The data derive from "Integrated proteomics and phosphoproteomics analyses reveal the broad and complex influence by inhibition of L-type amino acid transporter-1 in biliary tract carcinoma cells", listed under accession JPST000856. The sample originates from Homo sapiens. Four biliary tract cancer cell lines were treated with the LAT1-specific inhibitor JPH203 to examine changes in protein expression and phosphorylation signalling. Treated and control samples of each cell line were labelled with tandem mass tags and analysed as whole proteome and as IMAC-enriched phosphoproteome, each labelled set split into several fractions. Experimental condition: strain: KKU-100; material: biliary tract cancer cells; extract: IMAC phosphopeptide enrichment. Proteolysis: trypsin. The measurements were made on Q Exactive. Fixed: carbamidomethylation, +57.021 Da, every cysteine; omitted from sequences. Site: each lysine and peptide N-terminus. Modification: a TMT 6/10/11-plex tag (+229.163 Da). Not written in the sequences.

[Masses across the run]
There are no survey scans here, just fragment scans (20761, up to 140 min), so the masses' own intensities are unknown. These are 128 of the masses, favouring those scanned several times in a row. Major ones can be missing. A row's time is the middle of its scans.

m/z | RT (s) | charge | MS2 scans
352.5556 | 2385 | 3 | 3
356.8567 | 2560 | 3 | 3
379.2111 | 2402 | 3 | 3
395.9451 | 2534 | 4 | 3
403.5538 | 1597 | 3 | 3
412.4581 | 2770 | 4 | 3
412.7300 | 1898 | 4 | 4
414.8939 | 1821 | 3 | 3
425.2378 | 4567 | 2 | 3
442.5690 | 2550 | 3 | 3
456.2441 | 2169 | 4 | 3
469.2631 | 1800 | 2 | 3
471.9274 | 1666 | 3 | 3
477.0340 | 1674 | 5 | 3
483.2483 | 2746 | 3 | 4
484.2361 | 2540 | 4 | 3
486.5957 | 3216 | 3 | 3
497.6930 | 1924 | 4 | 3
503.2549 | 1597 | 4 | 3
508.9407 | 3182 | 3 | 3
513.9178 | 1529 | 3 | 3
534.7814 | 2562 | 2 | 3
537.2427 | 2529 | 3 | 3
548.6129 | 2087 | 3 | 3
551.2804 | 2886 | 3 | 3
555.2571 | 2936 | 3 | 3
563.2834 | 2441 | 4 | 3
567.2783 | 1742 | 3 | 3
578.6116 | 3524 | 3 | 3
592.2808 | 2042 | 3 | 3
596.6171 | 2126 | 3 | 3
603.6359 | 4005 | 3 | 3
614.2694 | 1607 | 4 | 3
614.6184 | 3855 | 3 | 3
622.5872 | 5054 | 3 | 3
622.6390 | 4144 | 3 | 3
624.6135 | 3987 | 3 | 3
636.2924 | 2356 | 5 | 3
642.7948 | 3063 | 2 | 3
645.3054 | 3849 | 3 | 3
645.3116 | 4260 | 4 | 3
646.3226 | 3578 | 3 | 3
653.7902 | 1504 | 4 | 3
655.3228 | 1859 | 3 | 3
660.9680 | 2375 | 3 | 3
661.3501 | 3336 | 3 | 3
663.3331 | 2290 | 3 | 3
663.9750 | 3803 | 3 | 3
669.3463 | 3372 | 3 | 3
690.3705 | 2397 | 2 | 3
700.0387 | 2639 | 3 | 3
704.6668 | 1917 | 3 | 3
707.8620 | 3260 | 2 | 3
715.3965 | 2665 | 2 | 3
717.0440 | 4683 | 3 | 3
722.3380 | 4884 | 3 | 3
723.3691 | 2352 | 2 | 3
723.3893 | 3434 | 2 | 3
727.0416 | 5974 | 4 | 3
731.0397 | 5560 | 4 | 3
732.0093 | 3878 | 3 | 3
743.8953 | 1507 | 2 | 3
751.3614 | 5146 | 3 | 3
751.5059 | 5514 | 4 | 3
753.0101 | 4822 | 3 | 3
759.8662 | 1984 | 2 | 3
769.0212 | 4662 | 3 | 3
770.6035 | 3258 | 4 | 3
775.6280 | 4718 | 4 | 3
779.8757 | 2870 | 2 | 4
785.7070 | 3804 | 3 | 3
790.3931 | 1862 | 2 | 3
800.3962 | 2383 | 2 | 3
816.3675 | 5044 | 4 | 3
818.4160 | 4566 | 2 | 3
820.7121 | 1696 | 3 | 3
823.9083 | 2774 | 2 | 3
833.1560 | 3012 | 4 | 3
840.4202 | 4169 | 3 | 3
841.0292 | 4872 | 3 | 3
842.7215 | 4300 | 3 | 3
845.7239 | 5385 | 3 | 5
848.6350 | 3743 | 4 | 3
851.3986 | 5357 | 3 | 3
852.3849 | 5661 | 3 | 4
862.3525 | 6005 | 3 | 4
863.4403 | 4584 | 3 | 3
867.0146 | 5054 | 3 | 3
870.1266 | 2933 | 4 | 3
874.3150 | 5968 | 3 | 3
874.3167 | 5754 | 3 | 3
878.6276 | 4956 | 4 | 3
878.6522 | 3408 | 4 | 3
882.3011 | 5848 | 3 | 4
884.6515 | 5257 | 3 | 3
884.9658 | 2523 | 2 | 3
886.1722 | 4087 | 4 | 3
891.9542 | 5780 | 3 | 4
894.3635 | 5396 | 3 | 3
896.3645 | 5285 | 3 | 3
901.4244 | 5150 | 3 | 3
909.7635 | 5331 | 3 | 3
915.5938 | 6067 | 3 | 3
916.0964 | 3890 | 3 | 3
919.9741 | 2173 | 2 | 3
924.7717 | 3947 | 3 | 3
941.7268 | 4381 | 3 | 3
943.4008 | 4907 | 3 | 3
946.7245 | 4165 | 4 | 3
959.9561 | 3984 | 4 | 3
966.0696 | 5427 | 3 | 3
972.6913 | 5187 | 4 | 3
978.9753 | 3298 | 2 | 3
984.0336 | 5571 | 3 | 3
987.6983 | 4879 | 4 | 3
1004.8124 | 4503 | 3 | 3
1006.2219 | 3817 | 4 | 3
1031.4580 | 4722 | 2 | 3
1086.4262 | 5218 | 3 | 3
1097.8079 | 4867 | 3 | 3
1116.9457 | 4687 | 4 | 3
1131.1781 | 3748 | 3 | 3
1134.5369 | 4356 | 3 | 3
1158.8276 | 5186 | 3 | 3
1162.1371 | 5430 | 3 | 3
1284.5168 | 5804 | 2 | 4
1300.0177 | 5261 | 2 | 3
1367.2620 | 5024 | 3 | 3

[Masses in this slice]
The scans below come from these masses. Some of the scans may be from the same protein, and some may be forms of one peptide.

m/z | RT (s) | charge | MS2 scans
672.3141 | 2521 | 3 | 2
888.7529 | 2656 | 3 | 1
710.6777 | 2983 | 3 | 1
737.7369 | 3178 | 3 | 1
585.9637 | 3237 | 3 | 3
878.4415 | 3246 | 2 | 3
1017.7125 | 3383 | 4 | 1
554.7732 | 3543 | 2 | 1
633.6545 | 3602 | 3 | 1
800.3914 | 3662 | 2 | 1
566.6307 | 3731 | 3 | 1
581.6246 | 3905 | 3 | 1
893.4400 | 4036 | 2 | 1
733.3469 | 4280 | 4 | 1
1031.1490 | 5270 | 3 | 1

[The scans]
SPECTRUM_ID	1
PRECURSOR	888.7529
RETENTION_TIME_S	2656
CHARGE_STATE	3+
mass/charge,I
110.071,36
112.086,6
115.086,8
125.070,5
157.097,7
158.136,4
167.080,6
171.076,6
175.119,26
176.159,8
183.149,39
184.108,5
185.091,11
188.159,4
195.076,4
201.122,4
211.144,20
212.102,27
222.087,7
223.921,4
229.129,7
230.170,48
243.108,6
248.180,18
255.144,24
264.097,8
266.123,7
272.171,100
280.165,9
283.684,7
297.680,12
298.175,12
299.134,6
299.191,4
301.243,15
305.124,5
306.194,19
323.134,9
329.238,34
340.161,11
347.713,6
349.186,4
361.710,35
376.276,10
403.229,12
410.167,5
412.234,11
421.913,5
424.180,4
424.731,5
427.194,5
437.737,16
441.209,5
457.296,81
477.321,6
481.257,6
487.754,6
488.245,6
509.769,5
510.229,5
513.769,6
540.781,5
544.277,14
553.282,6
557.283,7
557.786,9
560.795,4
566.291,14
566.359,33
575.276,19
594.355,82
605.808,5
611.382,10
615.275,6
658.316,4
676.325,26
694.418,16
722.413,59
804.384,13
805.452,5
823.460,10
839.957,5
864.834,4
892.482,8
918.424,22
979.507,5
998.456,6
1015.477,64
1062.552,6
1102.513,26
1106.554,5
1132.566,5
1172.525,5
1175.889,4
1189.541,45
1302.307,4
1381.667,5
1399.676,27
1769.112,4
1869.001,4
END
Top candidate: unassigned

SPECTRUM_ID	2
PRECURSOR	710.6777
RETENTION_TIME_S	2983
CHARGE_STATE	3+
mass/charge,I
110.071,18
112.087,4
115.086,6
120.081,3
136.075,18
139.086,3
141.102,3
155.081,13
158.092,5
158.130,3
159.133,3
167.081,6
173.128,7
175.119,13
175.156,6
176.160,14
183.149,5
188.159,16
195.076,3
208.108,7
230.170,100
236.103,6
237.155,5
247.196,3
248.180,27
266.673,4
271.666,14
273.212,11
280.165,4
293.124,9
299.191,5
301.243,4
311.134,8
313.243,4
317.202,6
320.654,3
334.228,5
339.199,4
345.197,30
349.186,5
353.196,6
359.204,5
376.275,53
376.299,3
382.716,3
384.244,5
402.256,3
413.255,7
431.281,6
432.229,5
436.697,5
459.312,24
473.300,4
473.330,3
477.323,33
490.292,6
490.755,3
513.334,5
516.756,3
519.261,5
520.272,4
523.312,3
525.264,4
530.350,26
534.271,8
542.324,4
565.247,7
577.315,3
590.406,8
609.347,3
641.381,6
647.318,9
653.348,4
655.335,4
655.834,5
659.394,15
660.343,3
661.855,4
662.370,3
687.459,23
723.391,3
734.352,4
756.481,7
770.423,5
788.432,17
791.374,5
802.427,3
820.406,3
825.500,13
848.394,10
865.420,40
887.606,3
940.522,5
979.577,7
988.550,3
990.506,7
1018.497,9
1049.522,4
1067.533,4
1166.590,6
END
Top candidate: SRS[+79.9663]YSSTSIEEAM[+15.9949]K, 0.98
From: RalBP1-associated Eps domain-containing protein 2 (REPS2, Q8NFH8)
Fragment ions: imm. R-NH3 at 112.09, imm. Y at 136.08, cleaved tag at 230.17, b2++ at 237.16, b3-H3PO4++ at 271.67, b1 at 317.20, b3++ at 320.65, b4-H3PO4++ at 353.20, y1 at 376.28, b5-H2O++ at 436.70, y2-CH4SO at 459.31, b2 at 473.30, b7-H3PO4++ at 490.76, y2 at 523.31, y3-CH4SO at 530.35, b8-H3PO4++ at 534.27, b3-H3PO4 at 542.32, y3-NH3 at 577.32, b10-H3PO4++ at 655.34, b10-H3PO4++ M+1 at 655.83, y4-CH4SO at 659.39, y4 at 723.39, y5-CH4SO at 788.43, y7-CH4SO at 988.55, b8-H3PO4 at 1067.53

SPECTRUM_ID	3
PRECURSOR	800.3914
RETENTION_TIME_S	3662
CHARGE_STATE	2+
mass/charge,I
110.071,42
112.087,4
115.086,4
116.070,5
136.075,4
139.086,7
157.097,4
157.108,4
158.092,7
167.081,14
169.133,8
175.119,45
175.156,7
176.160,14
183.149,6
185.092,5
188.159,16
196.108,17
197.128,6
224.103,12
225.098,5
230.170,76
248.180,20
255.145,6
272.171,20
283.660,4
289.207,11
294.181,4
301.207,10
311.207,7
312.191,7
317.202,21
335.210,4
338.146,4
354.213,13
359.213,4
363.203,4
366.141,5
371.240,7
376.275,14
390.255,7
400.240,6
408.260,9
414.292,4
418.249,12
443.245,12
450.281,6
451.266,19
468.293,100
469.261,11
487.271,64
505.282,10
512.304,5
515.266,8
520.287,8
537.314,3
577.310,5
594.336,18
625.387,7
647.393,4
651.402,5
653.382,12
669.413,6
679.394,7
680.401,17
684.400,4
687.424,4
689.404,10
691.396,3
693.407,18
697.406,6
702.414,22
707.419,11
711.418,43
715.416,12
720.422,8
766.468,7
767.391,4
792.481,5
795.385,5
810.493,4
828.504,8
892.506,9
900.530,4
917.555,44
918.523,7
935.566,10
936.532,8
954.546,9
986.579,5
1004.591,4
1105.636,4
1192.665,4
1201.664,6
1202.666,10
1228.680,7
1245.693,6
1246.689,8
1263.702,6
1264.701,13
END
Top candidate: STS[+79.9663]PIIGS[+79.9663]PPVR, 0.90 / ST[+79.9663]SPIIGS[+79.9663]PPVR, 0.05
The fragments leave the site open.
From: Isoform 4 of Protein PAT1 homolog 1 (PATL1, Q86TB9-4) (or a close relative)
Fragment ions for the first candidate: imm. R-NH3 at 112.09, y1-H2O at 157.11, y1-NH3 at 158.09, y1 at 175.12, cleaved tag at 230.17, a1 at 289.21, internal-PPV at 294.18, b1 at 317.20, y6-NH3++ at 338.15, y3-NH3 at 354.21, y3 at 371.24, a2 at 390.26, b2-H2O at 400.24, b2 at 418.25, y4-H2O at 450.28, y4-NH3 at 451.27, y4 at 468.29, b3-H3PO4 at 487.27, y5-H3PO4 at 537.31, y6-H3PO4 at 594.34, b5-H3PO4 at 697.41, y7-H3PO4 at 707.42, a5 at 767.39, b5 at 795.39, b6-H3PO4 at 810.49, y9-H3PO4 at 917.56

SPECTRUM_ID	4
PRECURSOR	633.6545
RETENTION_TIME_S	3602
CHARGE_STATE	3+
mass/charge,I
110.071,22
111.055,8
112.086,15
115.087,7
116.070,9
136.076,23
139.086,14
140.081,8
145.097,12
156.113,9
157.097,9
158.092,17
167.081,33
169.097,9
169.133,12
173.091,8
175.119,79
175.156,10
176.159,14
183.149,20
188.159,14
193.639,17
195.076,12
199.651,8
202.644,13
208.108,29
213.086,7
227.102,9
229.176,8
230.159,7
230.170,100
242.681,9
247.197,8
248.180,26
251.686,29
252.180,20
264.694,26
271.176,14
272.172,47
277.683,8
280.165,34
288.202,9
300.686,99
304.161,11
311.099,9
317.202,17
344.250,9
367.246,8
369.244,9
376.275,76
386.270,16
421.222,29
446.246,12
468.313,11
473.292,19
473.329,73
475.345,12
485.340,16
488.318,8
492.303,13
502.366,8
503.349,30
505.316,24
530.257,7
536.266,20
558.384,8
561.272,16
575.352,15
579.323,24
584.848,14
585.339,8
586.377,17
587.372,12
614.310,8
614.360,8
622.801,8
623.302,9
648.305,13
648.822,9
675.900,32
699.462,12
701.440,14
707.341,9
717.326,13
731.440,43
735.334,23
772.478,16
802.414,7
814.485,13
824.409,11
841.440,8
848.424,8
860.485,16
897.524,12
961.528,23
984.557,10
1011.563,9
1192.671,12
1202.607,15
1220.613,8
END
Top candidate: RVNS[+79.9663]GDTEVGSSLLR, 0.85 / RVNSGDT[+79.9663]EVGSSLLR, 0.15
The fragments leave the site open.
From: E3 ubiquitin-protein ligase MYCBP2 (MYCBP2, O75592)
Fragment ions for the first candidate: imm. R-NH3 at 112.09, y1-NH3 at 158.09, y1 at 175.12, b1++ at 193.64, cleaved tag at 230.17, y2-NH3 at 271.18, y2 at 288.20, b1 at 386.27, b2-NH3 at 468.31, b2 at 485.34, y4 at 488.32, y5 at 575.35, y6-H2O at 614.36, y7 at 731.44, y8 at 860.49, y9 at 961.53, y12-H3PO4 at 1202.61

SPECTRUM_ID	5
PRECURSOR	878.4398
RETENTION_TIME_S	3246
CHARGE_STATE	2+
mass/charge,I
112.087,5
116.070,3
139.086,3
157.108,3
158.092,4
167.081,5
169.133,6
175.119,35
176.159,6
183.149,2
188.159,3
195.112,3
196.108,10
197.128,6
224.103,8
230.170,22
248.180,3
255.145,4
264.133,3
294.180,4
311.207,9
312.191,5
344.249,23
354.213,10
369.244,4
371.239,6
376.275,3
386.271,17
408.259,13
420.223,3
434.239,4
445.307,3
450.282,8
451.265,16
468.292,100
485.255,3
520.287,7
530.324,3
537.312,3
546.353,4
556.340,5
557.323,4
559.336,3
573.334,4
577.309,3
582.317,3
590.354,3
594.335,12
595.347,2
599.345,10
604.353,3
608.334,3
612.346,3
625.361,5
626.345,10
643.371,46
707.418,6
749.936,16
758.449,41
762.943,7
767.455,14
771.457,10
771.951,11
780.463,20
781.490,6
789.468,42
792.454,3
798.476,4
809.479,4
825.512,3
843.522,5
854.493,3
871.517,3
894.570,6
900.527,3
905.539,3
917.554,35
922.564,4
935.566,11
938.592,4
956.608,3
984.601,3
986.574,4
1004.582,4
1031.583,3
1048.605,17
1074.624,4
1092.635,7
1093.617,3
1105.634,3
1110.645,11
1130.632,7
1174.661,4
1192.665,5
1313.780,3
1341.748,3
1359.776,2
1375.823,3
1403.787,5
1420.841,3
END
Top candidate: RS[+79.9663]TSPIIGS[+79.9663]PPVR, 0.50 / RSTS[+79.9663]PIIGS[+79.9663]PPVR, 0.45 / RST[+79.9663]SPIIGS[+79.9663]PPVR, 0.05
The fragments leave the site open.
From: Isoform 4 of Protein PAT1 homolog 1 (PATL1, Q86TB9-4) (or a close relative)
Fragment ions for the first candidate: imm. R-NH3 at 112.09, y1-H2O at 157.11, y1-NH3 at 158.09, y1 at 175.12, cleaved tag at 230.17, internal-PPV at 294.18, y3-NH3 at 354.21, y3 at 371.24, b1 at 386.27, y4-H2O at 450.28, y4-NH3 at 451.27, y4 at 468.29, y5-H3PO4 at 537.31, b3-H3PO4 at 556.34, y6-H3PO4 at 594.34, b4-H3PO4 at 643.37, y7-H3PO4 at 707.42, y9-H3PO4 at 917.55, y10-H3PO4 at 1004.58, y11-H3PO4 at 1105.63

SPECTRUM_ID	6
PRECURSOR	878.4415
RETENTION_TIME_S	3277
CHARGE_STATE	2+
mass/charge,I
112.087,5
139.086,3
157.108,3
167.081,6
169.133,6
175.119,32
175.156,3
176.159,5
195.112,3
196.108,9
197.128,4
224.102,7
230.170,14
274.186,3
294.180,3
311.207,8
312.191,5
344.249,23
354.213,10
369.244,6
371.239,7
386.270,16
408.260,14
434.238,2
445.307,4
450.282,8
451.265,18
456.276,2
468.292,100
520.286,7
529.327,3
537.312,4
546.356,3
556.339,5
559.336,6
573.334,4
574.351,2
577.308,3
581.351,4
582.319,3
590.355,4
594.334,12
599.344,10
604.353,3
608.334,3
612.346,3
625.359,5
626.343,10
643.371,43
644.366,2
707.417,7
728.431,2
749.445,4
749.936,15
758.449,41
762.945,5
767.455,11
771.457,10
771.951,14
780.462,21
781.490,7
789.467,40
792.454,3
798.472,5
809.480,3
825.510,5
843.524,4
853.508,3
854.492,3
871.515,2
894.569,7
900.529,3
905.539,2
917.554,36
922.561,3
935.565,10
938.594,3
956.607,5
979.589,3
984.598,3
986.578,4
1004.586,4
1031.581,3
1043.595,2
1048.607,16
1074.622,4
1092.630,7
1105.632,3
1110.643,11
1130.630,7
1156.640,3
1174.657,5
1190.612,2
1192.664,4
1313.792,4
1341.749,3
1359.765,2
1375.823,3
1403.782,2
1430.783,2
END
Compared with scan 3, this peptide measures about 156.10 Da heavier. Shared peaks include scan 3's y1, y3 and y4. Moved by the same mass: scan 3's b2 to 574.35 (b3 here).
Top candidate: RSTS[+79.9663]PIIGS[+79.9663]PPVR, 0.80 / RS[+79.9663]TSPIIGS[+79.9663]PPVR, 0.10 / RST[+79.9663]SPIIGS[+79.9663]PPVR, 0.10
The fragments leave the site open.
From: Isoform 4 of Protein PAT1 homolog 1 (PATL1, Q86TB9-4) (or a close relative)
Fragment ions for the first candidate: imm. R-NH3 at 112.09, y1-H2O at 157.11, y1 at 175.12, cleaved tag at 230.17, y2 at 274.19, internal-PPV at 294.18, y3-NH3 at 354.21, y3 at 371.24, b1 at 386.27, a2 at 445.31, y4-H2O at 450.28, y4-NH3 at 451.27, b2-NH3 at 456.28, y4 at 468.29, y5-H3PO4 at 537.31, a3 at 546.36, b3-H2O at 556.34, b3 at 574.35, y6-H3PO4 at 594.33, b4-H3PO4 at 643.37, y7-H3PO4 at 707.42, b6-H3PO4 at 853.51, y9-H3PO4 at 917.55, b9-H3PO4 at 1190.61

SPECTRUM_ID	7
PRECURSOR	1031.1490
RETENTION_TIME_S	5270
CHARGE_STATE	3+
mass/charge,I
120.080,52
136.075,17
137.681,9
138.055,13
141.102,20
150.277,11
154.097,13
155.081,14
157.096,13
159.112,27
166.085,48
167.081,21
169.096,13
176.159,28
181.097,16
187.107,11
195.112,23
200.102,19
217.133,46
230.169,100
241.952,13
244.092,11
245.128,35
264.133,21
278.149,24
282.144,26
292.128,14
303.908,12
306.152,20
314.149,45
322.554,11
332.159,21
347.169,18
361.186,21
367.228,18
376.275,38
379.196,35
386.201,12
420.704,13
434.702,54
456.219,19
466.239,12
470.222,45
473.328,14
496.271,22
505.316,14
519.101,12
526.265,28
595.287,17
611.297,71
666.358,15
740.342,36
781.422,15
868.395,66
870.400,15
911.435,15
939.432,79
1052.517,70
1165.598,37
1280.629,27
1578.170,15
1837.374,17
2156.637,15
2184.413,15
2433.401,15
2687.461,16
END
Top candidate: HEDEQALLDQNSQTPPPS[+79.9663]PFSVQAF, 0.40 / HEDEQALLDQNSQT[+79.9663]PPPSPFSVQAF, 0.40 / HEDEQALLDQNS[+79.9663]QTPPPSPFSVQAF, 0.05 / HEDEQALLDQNSQTPPPSPFS[+79.9663]VQAF, 0.05
The fragments leave the site open.
From: E3 ubiquitin-protein ligase MYCBP2 (MYCBP2, O75592)
Fragment ions for the first candidate: imm. F at 120.08, y1 at 166.09, cleaved tag at 230.17, b3++ at 306.15, internal-PFS-H2O at 314.15, internal-PFS at 332.16, y3-H2O at 347.17, b1 at 367.23, internal-SVQA at 386.20, b5++ at 434.70, b6++ at 470.22, b2 at 496.27, b3 at 611.30, b4 at 740.34, b5 at 868.40, a6 at 911.44, b6 at 939.43, b7 at 1052.52, b8 at 1165.60, b9 at 1280.63

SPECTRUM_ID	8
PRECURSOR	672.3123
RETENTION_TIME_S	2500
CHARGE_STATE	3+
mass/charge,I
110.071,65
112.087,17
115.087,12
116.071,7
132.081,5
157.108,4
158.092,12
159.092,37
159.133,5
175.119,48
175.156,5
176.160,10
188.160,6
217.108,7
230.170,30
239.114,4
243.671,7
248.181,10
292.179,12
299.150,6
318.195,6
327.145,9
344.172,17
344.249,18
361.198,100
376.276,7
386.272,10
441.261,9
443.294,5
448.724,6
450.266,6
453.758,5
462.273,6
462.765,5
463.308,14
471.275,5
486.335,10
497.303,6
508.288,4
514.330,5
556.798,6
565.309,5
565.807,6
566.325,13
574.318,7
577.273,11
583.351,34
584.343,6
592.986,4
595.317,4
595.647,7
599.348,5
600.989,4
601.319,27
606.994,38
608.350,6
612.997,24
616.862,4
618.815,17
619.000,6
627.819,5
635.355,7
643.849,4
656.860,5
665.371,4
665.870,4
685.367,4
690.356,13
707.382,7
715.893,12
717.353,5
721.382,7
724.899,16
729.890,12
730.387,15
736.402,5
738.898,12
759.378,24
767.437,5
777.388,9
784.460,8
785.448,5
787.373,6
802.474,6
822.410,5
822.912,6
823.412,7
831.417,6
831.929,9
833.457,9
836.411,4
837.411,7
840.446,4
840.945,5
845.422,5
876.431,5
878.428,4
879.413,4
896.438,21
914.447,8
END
Top candidate: RGAS[+79.9663]PSRHS[+79.9663]ISEWR, 0.95
From: Membrane-associated phosphatidylinositol transfer protein 2 (PITPNM2, Q9BZ72)
Fragment ions: imm. H at 110.07, imm. R-NH3 at 112.09, y1-H2O at 157.11, y1-NH3 at 158.09, imm. W at 159.09, y1 at 175.12, cleaved tag at 230.17, b4-H3PO4++ at 292.18, y2-NH3 at 344.17, y2 at 361.20, b1 at 386.27, b2 at 443.29, y7-H3PO4++ at 448.72, b7-H3PO4++ at 462.27, a3 at 486.34, b3-NH3 at 497.30, b3 at 514.33, y4 at 577.27, b4-H3PO4 at 583.35, y10-H3PO4++ at 618.82, y5 at 690.36, y6-H3PO4 at 759.38, b6-H3PO4 at 767.44, y7-H3PO4 at 896.44

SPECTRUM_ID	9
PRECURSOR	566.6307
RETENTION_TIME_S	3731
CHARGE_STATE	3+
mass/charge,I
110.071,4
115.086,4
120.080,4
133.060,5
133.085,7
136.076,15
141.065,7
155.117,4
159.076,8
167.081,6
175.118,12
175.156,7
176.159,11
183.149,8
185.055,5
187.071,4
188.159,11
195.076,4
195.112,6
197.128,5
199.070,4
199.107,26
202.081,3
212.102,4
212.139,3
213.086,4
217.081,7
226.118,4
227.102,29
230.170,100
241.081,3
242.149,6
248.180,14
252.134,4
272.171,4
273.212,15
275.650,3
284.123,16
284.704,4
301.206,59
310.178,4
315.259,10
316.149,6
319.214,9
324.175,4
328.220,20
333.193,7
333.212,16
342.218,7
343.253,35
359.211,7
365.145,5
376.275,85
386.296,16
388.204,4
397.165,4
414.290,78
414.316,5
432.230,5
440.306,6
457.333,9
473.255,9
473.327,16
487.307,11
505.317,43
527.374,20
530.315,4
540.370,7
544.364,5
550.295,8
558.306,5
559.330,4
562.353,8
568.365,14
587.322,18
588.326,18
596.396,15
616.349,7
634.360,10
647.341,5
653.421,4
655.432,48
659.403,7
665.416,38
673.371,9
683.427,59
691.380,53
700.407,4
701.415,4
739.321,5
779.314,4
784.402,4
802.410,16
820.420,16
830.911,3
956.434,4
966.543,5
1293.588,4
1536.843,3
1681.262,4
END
Top candidate: ALLS[+79.9663]SPEGEEK, 0.60 / ALLSS[+79.9663]PEGEEK, 0.40
The fragments leave the site open.
From: E3 ubiquitin-protein ligase MYCBP2 (MYCBP2, O75592)
Fragment ions for the first candidate: cleaved tag at 230.17, a1 at 273.21, internal-PEG at 284.12, b1 at 301.21, y1 at 376.28, a2 at 386.30, b2 at 414.29, y2-H2O at 487.31, y2 at 505.32, b3 at 527.37, b4-H3PO4 at 596.40, y3-H2O at 616.35, y3 at 634.36, y4-H2O at 673.37, b5-H3PO4 at 683.43, y4 at 691.38, y5-H2O at 802.41, y5 at 820.42, b8-H3PO4 at 966.54

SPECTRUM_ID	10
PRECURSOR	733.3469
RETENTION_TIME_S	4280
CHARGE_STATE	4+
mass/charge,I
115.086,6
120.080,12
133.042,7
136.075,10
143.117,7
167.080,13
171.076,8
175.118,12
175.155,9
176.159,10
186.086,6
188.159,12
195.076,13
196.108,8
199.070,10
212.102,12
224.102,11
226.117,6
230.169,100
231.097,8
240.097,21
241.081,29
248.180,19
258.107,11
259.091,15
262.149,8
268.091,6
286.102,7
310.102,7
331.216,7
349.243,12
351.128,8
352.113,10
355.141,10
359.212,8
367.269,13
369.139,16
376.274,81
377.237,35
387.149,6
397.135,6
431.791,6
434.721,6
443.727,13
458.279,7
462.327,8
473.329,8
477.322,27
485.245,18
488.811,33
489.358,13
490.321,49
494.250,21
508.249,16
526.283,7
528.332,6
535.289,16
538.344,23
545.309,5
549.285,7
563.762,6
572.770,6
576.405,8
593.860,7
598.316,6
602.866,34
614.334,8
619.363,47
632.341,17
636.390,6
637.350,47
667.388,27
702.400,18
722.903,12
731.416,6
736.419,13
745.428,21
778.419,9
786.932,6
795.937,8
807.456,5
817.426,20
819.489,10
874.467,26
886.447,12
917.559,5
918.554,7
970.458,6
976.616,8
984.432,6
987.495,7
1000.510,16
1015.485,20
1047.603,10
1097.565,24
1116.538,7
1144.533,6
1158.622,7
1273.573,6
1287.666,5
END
Top candidate: FLET[+79.9663]DS[+79.9663]EEEQEEVNEKK, 0.99
From: Nucleolar protein 8 (NOL8, Q76FK4)
Fragment ions: imm. F at 120.08, cleaved tag at 230.17, a1 at 349.24, y2++ at 367.27, internal-EEQ-H2O at 369.14, y1 at 376.27, b1 at 377.24, internal-EEQ at 387.15, y3++ at 431.79, a2 at 462.33, y4++ at 488.81, b2 at 490.32, y5++ at 538.34, y6-H2O++ at 593.86, y6++ at 602.87, b3 at 619.36, y7++ at 667.39, b4-H3PO4 at 702.40, y8-NH3++ at 722.90, y8++ at 731.42, y9-H2O++ at 786.93, y9++ at 795.94, b5-H3PO4 at 817.43, y4 at 976.62, b6-H3PO4 at 984.43

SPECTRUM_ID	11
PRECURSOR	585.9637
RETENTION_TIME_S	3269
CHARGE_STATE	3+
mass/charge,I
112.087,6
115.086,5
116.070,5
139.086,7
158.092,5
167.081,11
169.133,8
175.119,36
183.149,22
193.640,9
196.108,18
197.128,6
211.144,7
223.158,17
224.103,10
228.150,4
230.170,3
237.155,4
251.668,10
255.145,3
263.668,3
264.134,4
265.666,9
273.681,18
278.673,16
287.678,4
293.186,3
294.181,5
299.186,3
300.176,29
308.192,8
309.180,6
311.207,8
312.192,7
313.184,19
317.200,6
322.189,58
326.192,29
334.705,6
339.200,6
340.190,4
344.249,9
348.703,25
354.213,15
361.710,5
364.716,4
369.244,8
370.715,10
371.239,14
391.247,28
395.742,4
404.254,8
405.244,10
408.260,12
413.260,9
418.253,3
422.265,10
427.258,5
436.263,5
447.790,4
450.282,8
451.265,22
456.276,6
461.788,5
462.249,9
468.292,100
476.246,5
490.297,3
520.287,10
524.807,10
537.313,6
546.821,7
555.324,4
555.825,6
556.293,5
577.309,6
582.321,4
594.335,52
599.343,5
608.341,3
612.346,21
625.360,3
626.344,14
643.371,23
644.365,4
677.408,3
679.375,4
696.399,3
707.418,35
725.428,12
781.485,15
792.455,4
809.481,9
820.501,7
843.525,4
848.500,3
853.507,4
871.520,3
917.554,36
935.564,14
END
Compared with scan 3, this peptide measures about 156.10 Da heavier. Shared peaks include scan 3's y1, y3 and y4.
Top candidate: RSTS[+79.9663]PIIGS[+79.9663]PPVR, 0.80 / RST[+79.9663]SPIIGS[+79.9663]PPVR, 0.15
The fragments leave the site open.
From: Isoform 4 of Protein PAT1 homolog 1 (PATL1, Q86TB9-4) (or a close relative)
Fragment ions for the first candidate: imm. R-NH3 at 112.09, y1-NH3 at 158.09, internal-PV-CO at 169.13, y1 at 175.12, internal-PI-CO at 183.15, b1++ at 193.64, internal-PV at 197.13, internal-PI at 211.14, b2-H2O++ at 228.15, cleaved tag at 230.17, b2++ at 237.16, b3-H2O++ at 278.67, b3++ at 287.68, internal-PPV at 294.18, b4-H3PO4++ at 322.19, y3-NH3 at 354.21, b5-H3PO4++ at 370.72, y3 at 371.24, b6-H3PO4++ at 427.26, y4-H2O at 450.28, y4-NH3 at 451.27, b2-NH3 at 456.28, y4 at 468.29, b6++ at 476.25, y5-H3PO4 at 537.31, y6-H3PO4 at 594.34, b4-H3PO4 at 643.37, y7-H3PO4 at 707.42, y8-H3PO4 at 820.50, b6-H3PO4 at 853.51, y9-H3PO4 at 917.55

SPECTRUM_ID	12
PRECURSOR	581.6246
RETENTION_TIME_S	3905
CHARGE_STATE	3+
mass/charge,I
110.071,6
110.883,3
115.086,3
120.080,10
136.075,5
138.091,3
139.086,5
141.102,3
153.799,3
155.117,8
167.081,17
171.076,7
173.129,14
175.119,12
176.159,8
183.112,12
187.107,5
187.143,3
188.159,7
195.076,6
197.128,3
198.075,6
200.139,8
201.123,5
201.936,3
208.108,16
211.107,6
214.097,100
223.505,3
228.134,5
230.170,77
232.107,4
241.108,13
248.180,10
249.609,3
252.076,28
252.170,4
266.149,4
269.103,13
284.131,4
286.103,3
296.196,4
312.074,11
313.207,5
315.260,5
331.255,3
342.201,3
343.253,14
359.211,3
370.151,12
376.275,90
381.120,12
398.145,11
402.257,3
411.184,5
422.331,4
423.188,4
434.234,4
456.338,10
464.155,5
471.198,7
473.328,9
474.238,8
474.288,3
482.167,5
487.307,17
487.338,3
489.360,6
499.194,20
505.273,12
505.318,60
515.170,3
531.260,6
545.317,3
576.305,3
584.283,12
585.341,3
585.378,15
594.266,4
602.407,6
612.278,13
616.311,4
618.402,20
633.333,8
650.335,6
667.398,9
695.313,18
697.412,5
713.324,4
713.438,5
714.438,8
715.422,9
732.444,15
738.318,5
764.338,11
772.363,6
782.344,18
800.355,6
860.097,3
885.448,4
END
Top candidate: unknown

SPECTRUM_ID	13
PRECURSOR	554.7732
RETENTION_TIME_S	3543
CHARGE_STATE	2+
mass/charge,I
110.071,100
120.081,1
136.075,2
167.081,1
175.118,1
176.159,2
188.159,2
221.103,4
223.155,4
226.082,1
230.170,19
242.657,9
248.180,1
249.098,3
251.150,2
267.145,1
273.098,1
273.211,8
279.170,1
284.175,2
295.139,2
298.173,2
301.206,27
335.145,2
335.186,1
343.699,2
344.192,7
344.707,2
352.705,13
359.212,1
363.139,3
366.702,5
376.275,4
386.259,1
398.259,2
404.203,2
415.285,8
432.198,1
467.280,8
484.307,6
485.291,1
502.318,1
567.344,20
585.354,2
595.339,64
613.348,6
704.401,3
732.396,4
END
Top candidate: APSQS[+79.9663]GPR, 0.40 / something else, 0.60
From: Spermidine/spermine N(1)-acetyltransferase-like protein 1 (SATL1, Q86VE3), if the peptide is right
Fragment ions: y1 at 175.12, cleaved tag at 230.17, a1 at 273.21, b1 at 301.21, b2 at 398.26, b3-H2O at 467.28, b3 at 485.29, a4 at 585.35, b4-H2O at 595.34, b4 at 613.35

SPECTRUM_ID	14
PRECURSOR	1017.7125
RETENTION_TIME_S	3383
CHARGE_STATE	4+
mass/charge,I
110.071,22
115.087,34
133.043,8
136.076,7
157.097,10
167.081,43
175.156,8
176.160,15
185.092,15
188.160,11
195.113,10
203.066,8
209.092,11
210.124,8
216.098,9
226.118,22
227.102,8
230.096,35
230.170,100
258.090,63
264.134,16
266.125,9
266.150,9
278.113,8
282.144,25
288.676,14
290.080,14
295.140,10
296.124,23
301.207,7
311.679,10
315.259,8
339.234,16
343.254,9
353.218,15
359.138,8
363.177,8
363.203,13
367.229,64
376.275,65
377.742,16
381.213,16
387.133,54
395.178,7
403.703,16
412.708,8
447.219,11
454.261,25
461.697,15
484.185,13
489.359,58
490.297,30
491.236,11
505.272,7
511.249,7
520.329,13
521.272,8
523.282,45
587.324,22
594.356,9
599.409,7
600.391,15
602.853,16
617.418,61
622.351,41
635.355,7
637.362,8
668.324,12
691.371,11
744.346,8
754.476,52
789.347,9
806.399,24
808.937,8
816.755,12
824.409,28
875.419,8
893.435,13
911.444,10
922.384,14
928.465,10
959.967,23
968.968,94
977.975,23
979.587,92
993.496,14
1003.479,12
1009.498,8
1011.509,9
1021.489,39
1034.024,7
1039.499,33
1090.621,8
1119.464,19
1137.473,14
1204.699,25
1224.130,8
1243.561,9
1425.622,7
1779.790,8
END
Top candidate: HSS[+79.9663]VSDSQPCEPPSVGTEYSQGAS[+79.9663]PQPQHQLK, 0.85 / HSS[+79.9663]VSDSQPCEPPSVGTEYS[+79.9663]QGASPQPQHQLK, 0.05
The fragments leave the site open.
From: Homeobox protein cut-like 1 (CUX1, P39880)
Fragment ions for the first candidate: imm. H at 110.07, imm. C(cam) at 133.04, imm. Y at 136.08, internal-VG at 157.10, internal-PS-H2O at 167.08, internal-PS at 185.09, internal-PP at 195.11, internal-SD at 203.07, internal-EP-H2O at 209.09, internal-SQ at 216.10, internal-QP at 226.12, internal-EP at 227.10, internal-PC-CO at 230.10, cleaved tag at 230.17, internal-PC at 258.09, internal-PPS-H2O at 264.13, internal-QH at 266.13, internal-PPS at 282.14, internal-CE at 290.08, b4-H3PO4++ at 311.68, a1 at 339.23, internal-PQH at 363.18, b1 at 367.23, y1 at 376.28, y4++ at 377.74, internal-PPSV at 381.21, internal-PCE at 387.13, b5-H2O++ at 395.18, b6-H3PO4++ at 412.71, b2 at 454.26, b6++ at 461.70, internal-PCEP at 484.19, y2 at 489.36, y6++ at 490.30, internal-QPQH at 491.24, b3-H3PO4 at 523.28, y3-H2O at 599.41, y3-NH3 at 600.39, y8++ at 602.85, y3 at 617.42, b4-H3PO4 at 622.35, y9-H3PO4++ at 637.36, y4 at 754.48, b5-H2O at 789.35, y13-H3PO4++ at 808.94, b6-H3PO4 at 824.41, b7-H3PO4 at 911.44, b6 at 922.38, y6 at 979.59, y17-H3PO4++ at 1034.02, b8-H3PO4 at 1039.50, y7-NH3 at 1090.62, b8-H2O at 1119.46, b8 at 1137.47, y8 at 1204.70, y21-H3PO4++ at 1224.13, b11-H3PO4 at 1425.62

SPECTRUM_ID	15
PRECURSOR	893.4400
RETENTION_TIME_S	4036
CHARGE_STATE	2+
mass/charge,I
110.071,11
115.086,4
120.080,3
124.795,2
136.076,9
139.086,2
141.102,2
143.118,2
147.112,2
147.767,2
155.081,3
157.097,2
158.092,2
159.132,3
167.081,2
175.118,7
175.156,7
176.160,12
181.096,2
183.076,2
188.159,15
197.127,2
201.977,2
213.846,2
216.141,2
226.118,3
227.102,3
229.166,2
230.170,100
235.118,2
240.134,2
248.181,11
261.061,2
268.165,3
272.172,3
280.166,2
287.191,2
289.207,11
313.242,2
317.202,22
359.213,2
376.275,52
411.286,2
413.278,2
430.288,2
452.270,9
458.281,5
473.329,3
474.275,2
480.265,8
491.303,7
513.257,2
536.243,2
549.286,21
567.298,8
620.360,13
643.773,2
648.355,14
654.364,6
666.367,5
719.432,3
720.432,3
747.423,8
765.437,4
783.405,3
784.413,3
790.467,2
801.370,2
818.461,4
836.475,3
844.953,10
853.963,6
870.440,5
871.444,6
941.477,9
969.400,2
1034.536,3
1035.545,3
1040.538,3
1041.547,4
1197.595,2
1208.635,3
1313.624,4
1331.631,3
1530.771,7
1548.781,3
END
Top candidate: SYS[+79.9663]VVASEYDK, 0.98
From: E3 ubiquitin-protein ligase MYCBP2 (MYCBP2, O75592)
Fragment ions: imm. Y at 136.08, cleaved tag at 230.17, a1 at 289.21, b1 at 317.20, y1 at 376.28, a2 at 452.27, y2-NH3 at 474.28, b2 at 480.27, y2 at 491.30, b3-H3PO4 at 549.29, b4-H3PO4 at 648.36, y3 at 654.36, b5-H3PO4 at 747.42, y4 at 783.41, b6-H3PO4 at 818.46, y5 at 870.44, y6 at 941.48, b8-H3PO4 at 1034.54, b8-H3PO4 M+1 at 1035.55, y7 at 1040.54, y7 M+1 at 1041.55, b9-H3PO4 at 1197.60, y9-H3PO4 at 1208.64

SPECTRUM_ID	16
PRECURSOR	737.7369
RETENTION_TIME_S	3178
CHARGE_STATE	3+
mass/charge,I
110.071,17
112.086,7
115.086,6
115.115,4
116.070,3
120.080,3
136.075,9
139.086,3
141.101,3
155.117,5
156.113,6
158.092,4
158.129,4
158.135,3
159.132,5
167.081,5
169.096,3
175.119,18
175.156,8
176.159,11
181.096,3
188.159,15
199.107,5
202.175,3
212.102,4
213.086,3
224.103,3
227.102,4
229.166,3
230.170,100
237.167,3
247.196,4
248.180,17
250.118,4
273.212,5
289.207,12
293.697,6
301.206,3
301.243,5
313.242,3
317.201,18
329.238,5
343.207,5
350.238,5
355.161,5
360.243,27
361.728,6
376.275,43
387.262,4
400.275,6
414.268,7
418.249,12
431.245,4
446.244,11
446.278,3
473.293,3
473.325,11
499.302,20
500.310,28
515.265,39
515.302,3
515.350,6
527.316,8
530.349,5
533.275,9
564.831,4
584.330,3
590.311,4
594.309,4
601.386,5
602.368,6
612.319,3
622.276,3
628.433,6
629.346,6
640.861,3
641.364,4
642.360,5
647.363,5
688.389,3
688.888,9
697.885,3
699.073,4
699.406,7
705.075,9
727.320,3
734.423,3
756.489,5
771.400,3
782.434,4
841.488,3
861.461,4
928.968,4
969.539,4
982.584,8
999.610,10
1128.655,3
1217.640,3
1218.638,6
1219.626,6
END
Top candidate: unassigned

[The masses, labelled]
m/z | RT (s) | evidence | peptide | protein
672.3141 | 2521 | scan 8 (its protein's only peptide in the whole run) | RGAS[+79.9663]PSRHS[+79.9663]ISEWR | PITPNM2 (rests on one peptide)
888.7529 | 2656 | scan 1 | unassigned | -
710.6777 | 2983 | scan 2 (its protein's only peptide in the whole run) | SRS[+79.9663]YSSTSIEEAM[+15.9949]K | REPS2 (rests on one peptide)
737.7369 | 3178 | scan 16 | unassigned | -
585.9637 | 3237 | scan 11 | RSTS[+79.9663]PIIGS[+79.9663]PPVR (site uncertain) | PATL1 (or a close relative)
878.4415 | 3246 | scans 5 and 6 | RSTS[+79.9663]PIIGS[+79.9663]PPVR (site uncertain) | PATL1 (or a close relative)
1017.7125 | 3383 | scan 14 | HSS[+79.9663]VSDSQPCEPPSVGTEYSQGAS[+79.9663]PQPQHQLK (site uncertain) | CUX1
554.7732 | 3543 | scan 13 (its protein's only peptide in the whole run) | APSQS[+79.9663]GPR (only a guess) | SATL1, if the peptide is right (rests on one peptide)
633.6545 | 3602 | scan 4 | RVNS[+79.9663]GDTEVGSSLLR (site uncertain) | MYCBP2
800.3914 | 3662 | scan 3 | STS[+79.9663]PIIGS[+79.9663]PPVR (site uncertain) | PATL1 (or a close relative)
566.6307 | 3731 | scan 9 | ALLS[+79.9663]SPEGEEK (site uncertain) | MYCBP2
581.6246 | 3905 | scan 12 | unassigned | -
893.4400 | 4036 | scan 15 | SYS[+79.9663]VVASEYDK | MYCBP2
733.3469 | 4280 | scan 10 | FLET[+79.9663]DS[+79.9663]EEEQEEVNEKK | NOL8
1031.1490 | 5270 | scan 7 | HEDEQALLDQNSQTPPPS[+79.9663]PFSVQAF (site uncertain) | MYCBP2

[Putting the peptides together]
- Scans 3, 5, 6 and 11: 2 peptides of Isoform 4 of Protein PAT1 homolog 1 (PATL1, Q86TB9-4). These scans cover residues 176-188 of its 703 residues. Each could also come from a close relative.
- Scans 4, 7, 9 and 15: 4 peptides of E3 ubiquitin-protein ligase MYCBP2 (MYCBP2, O75592). These scans cover residues 2670-2694, 3476-3486, 3502-3516 and 3928-3938 of its 4678 residues.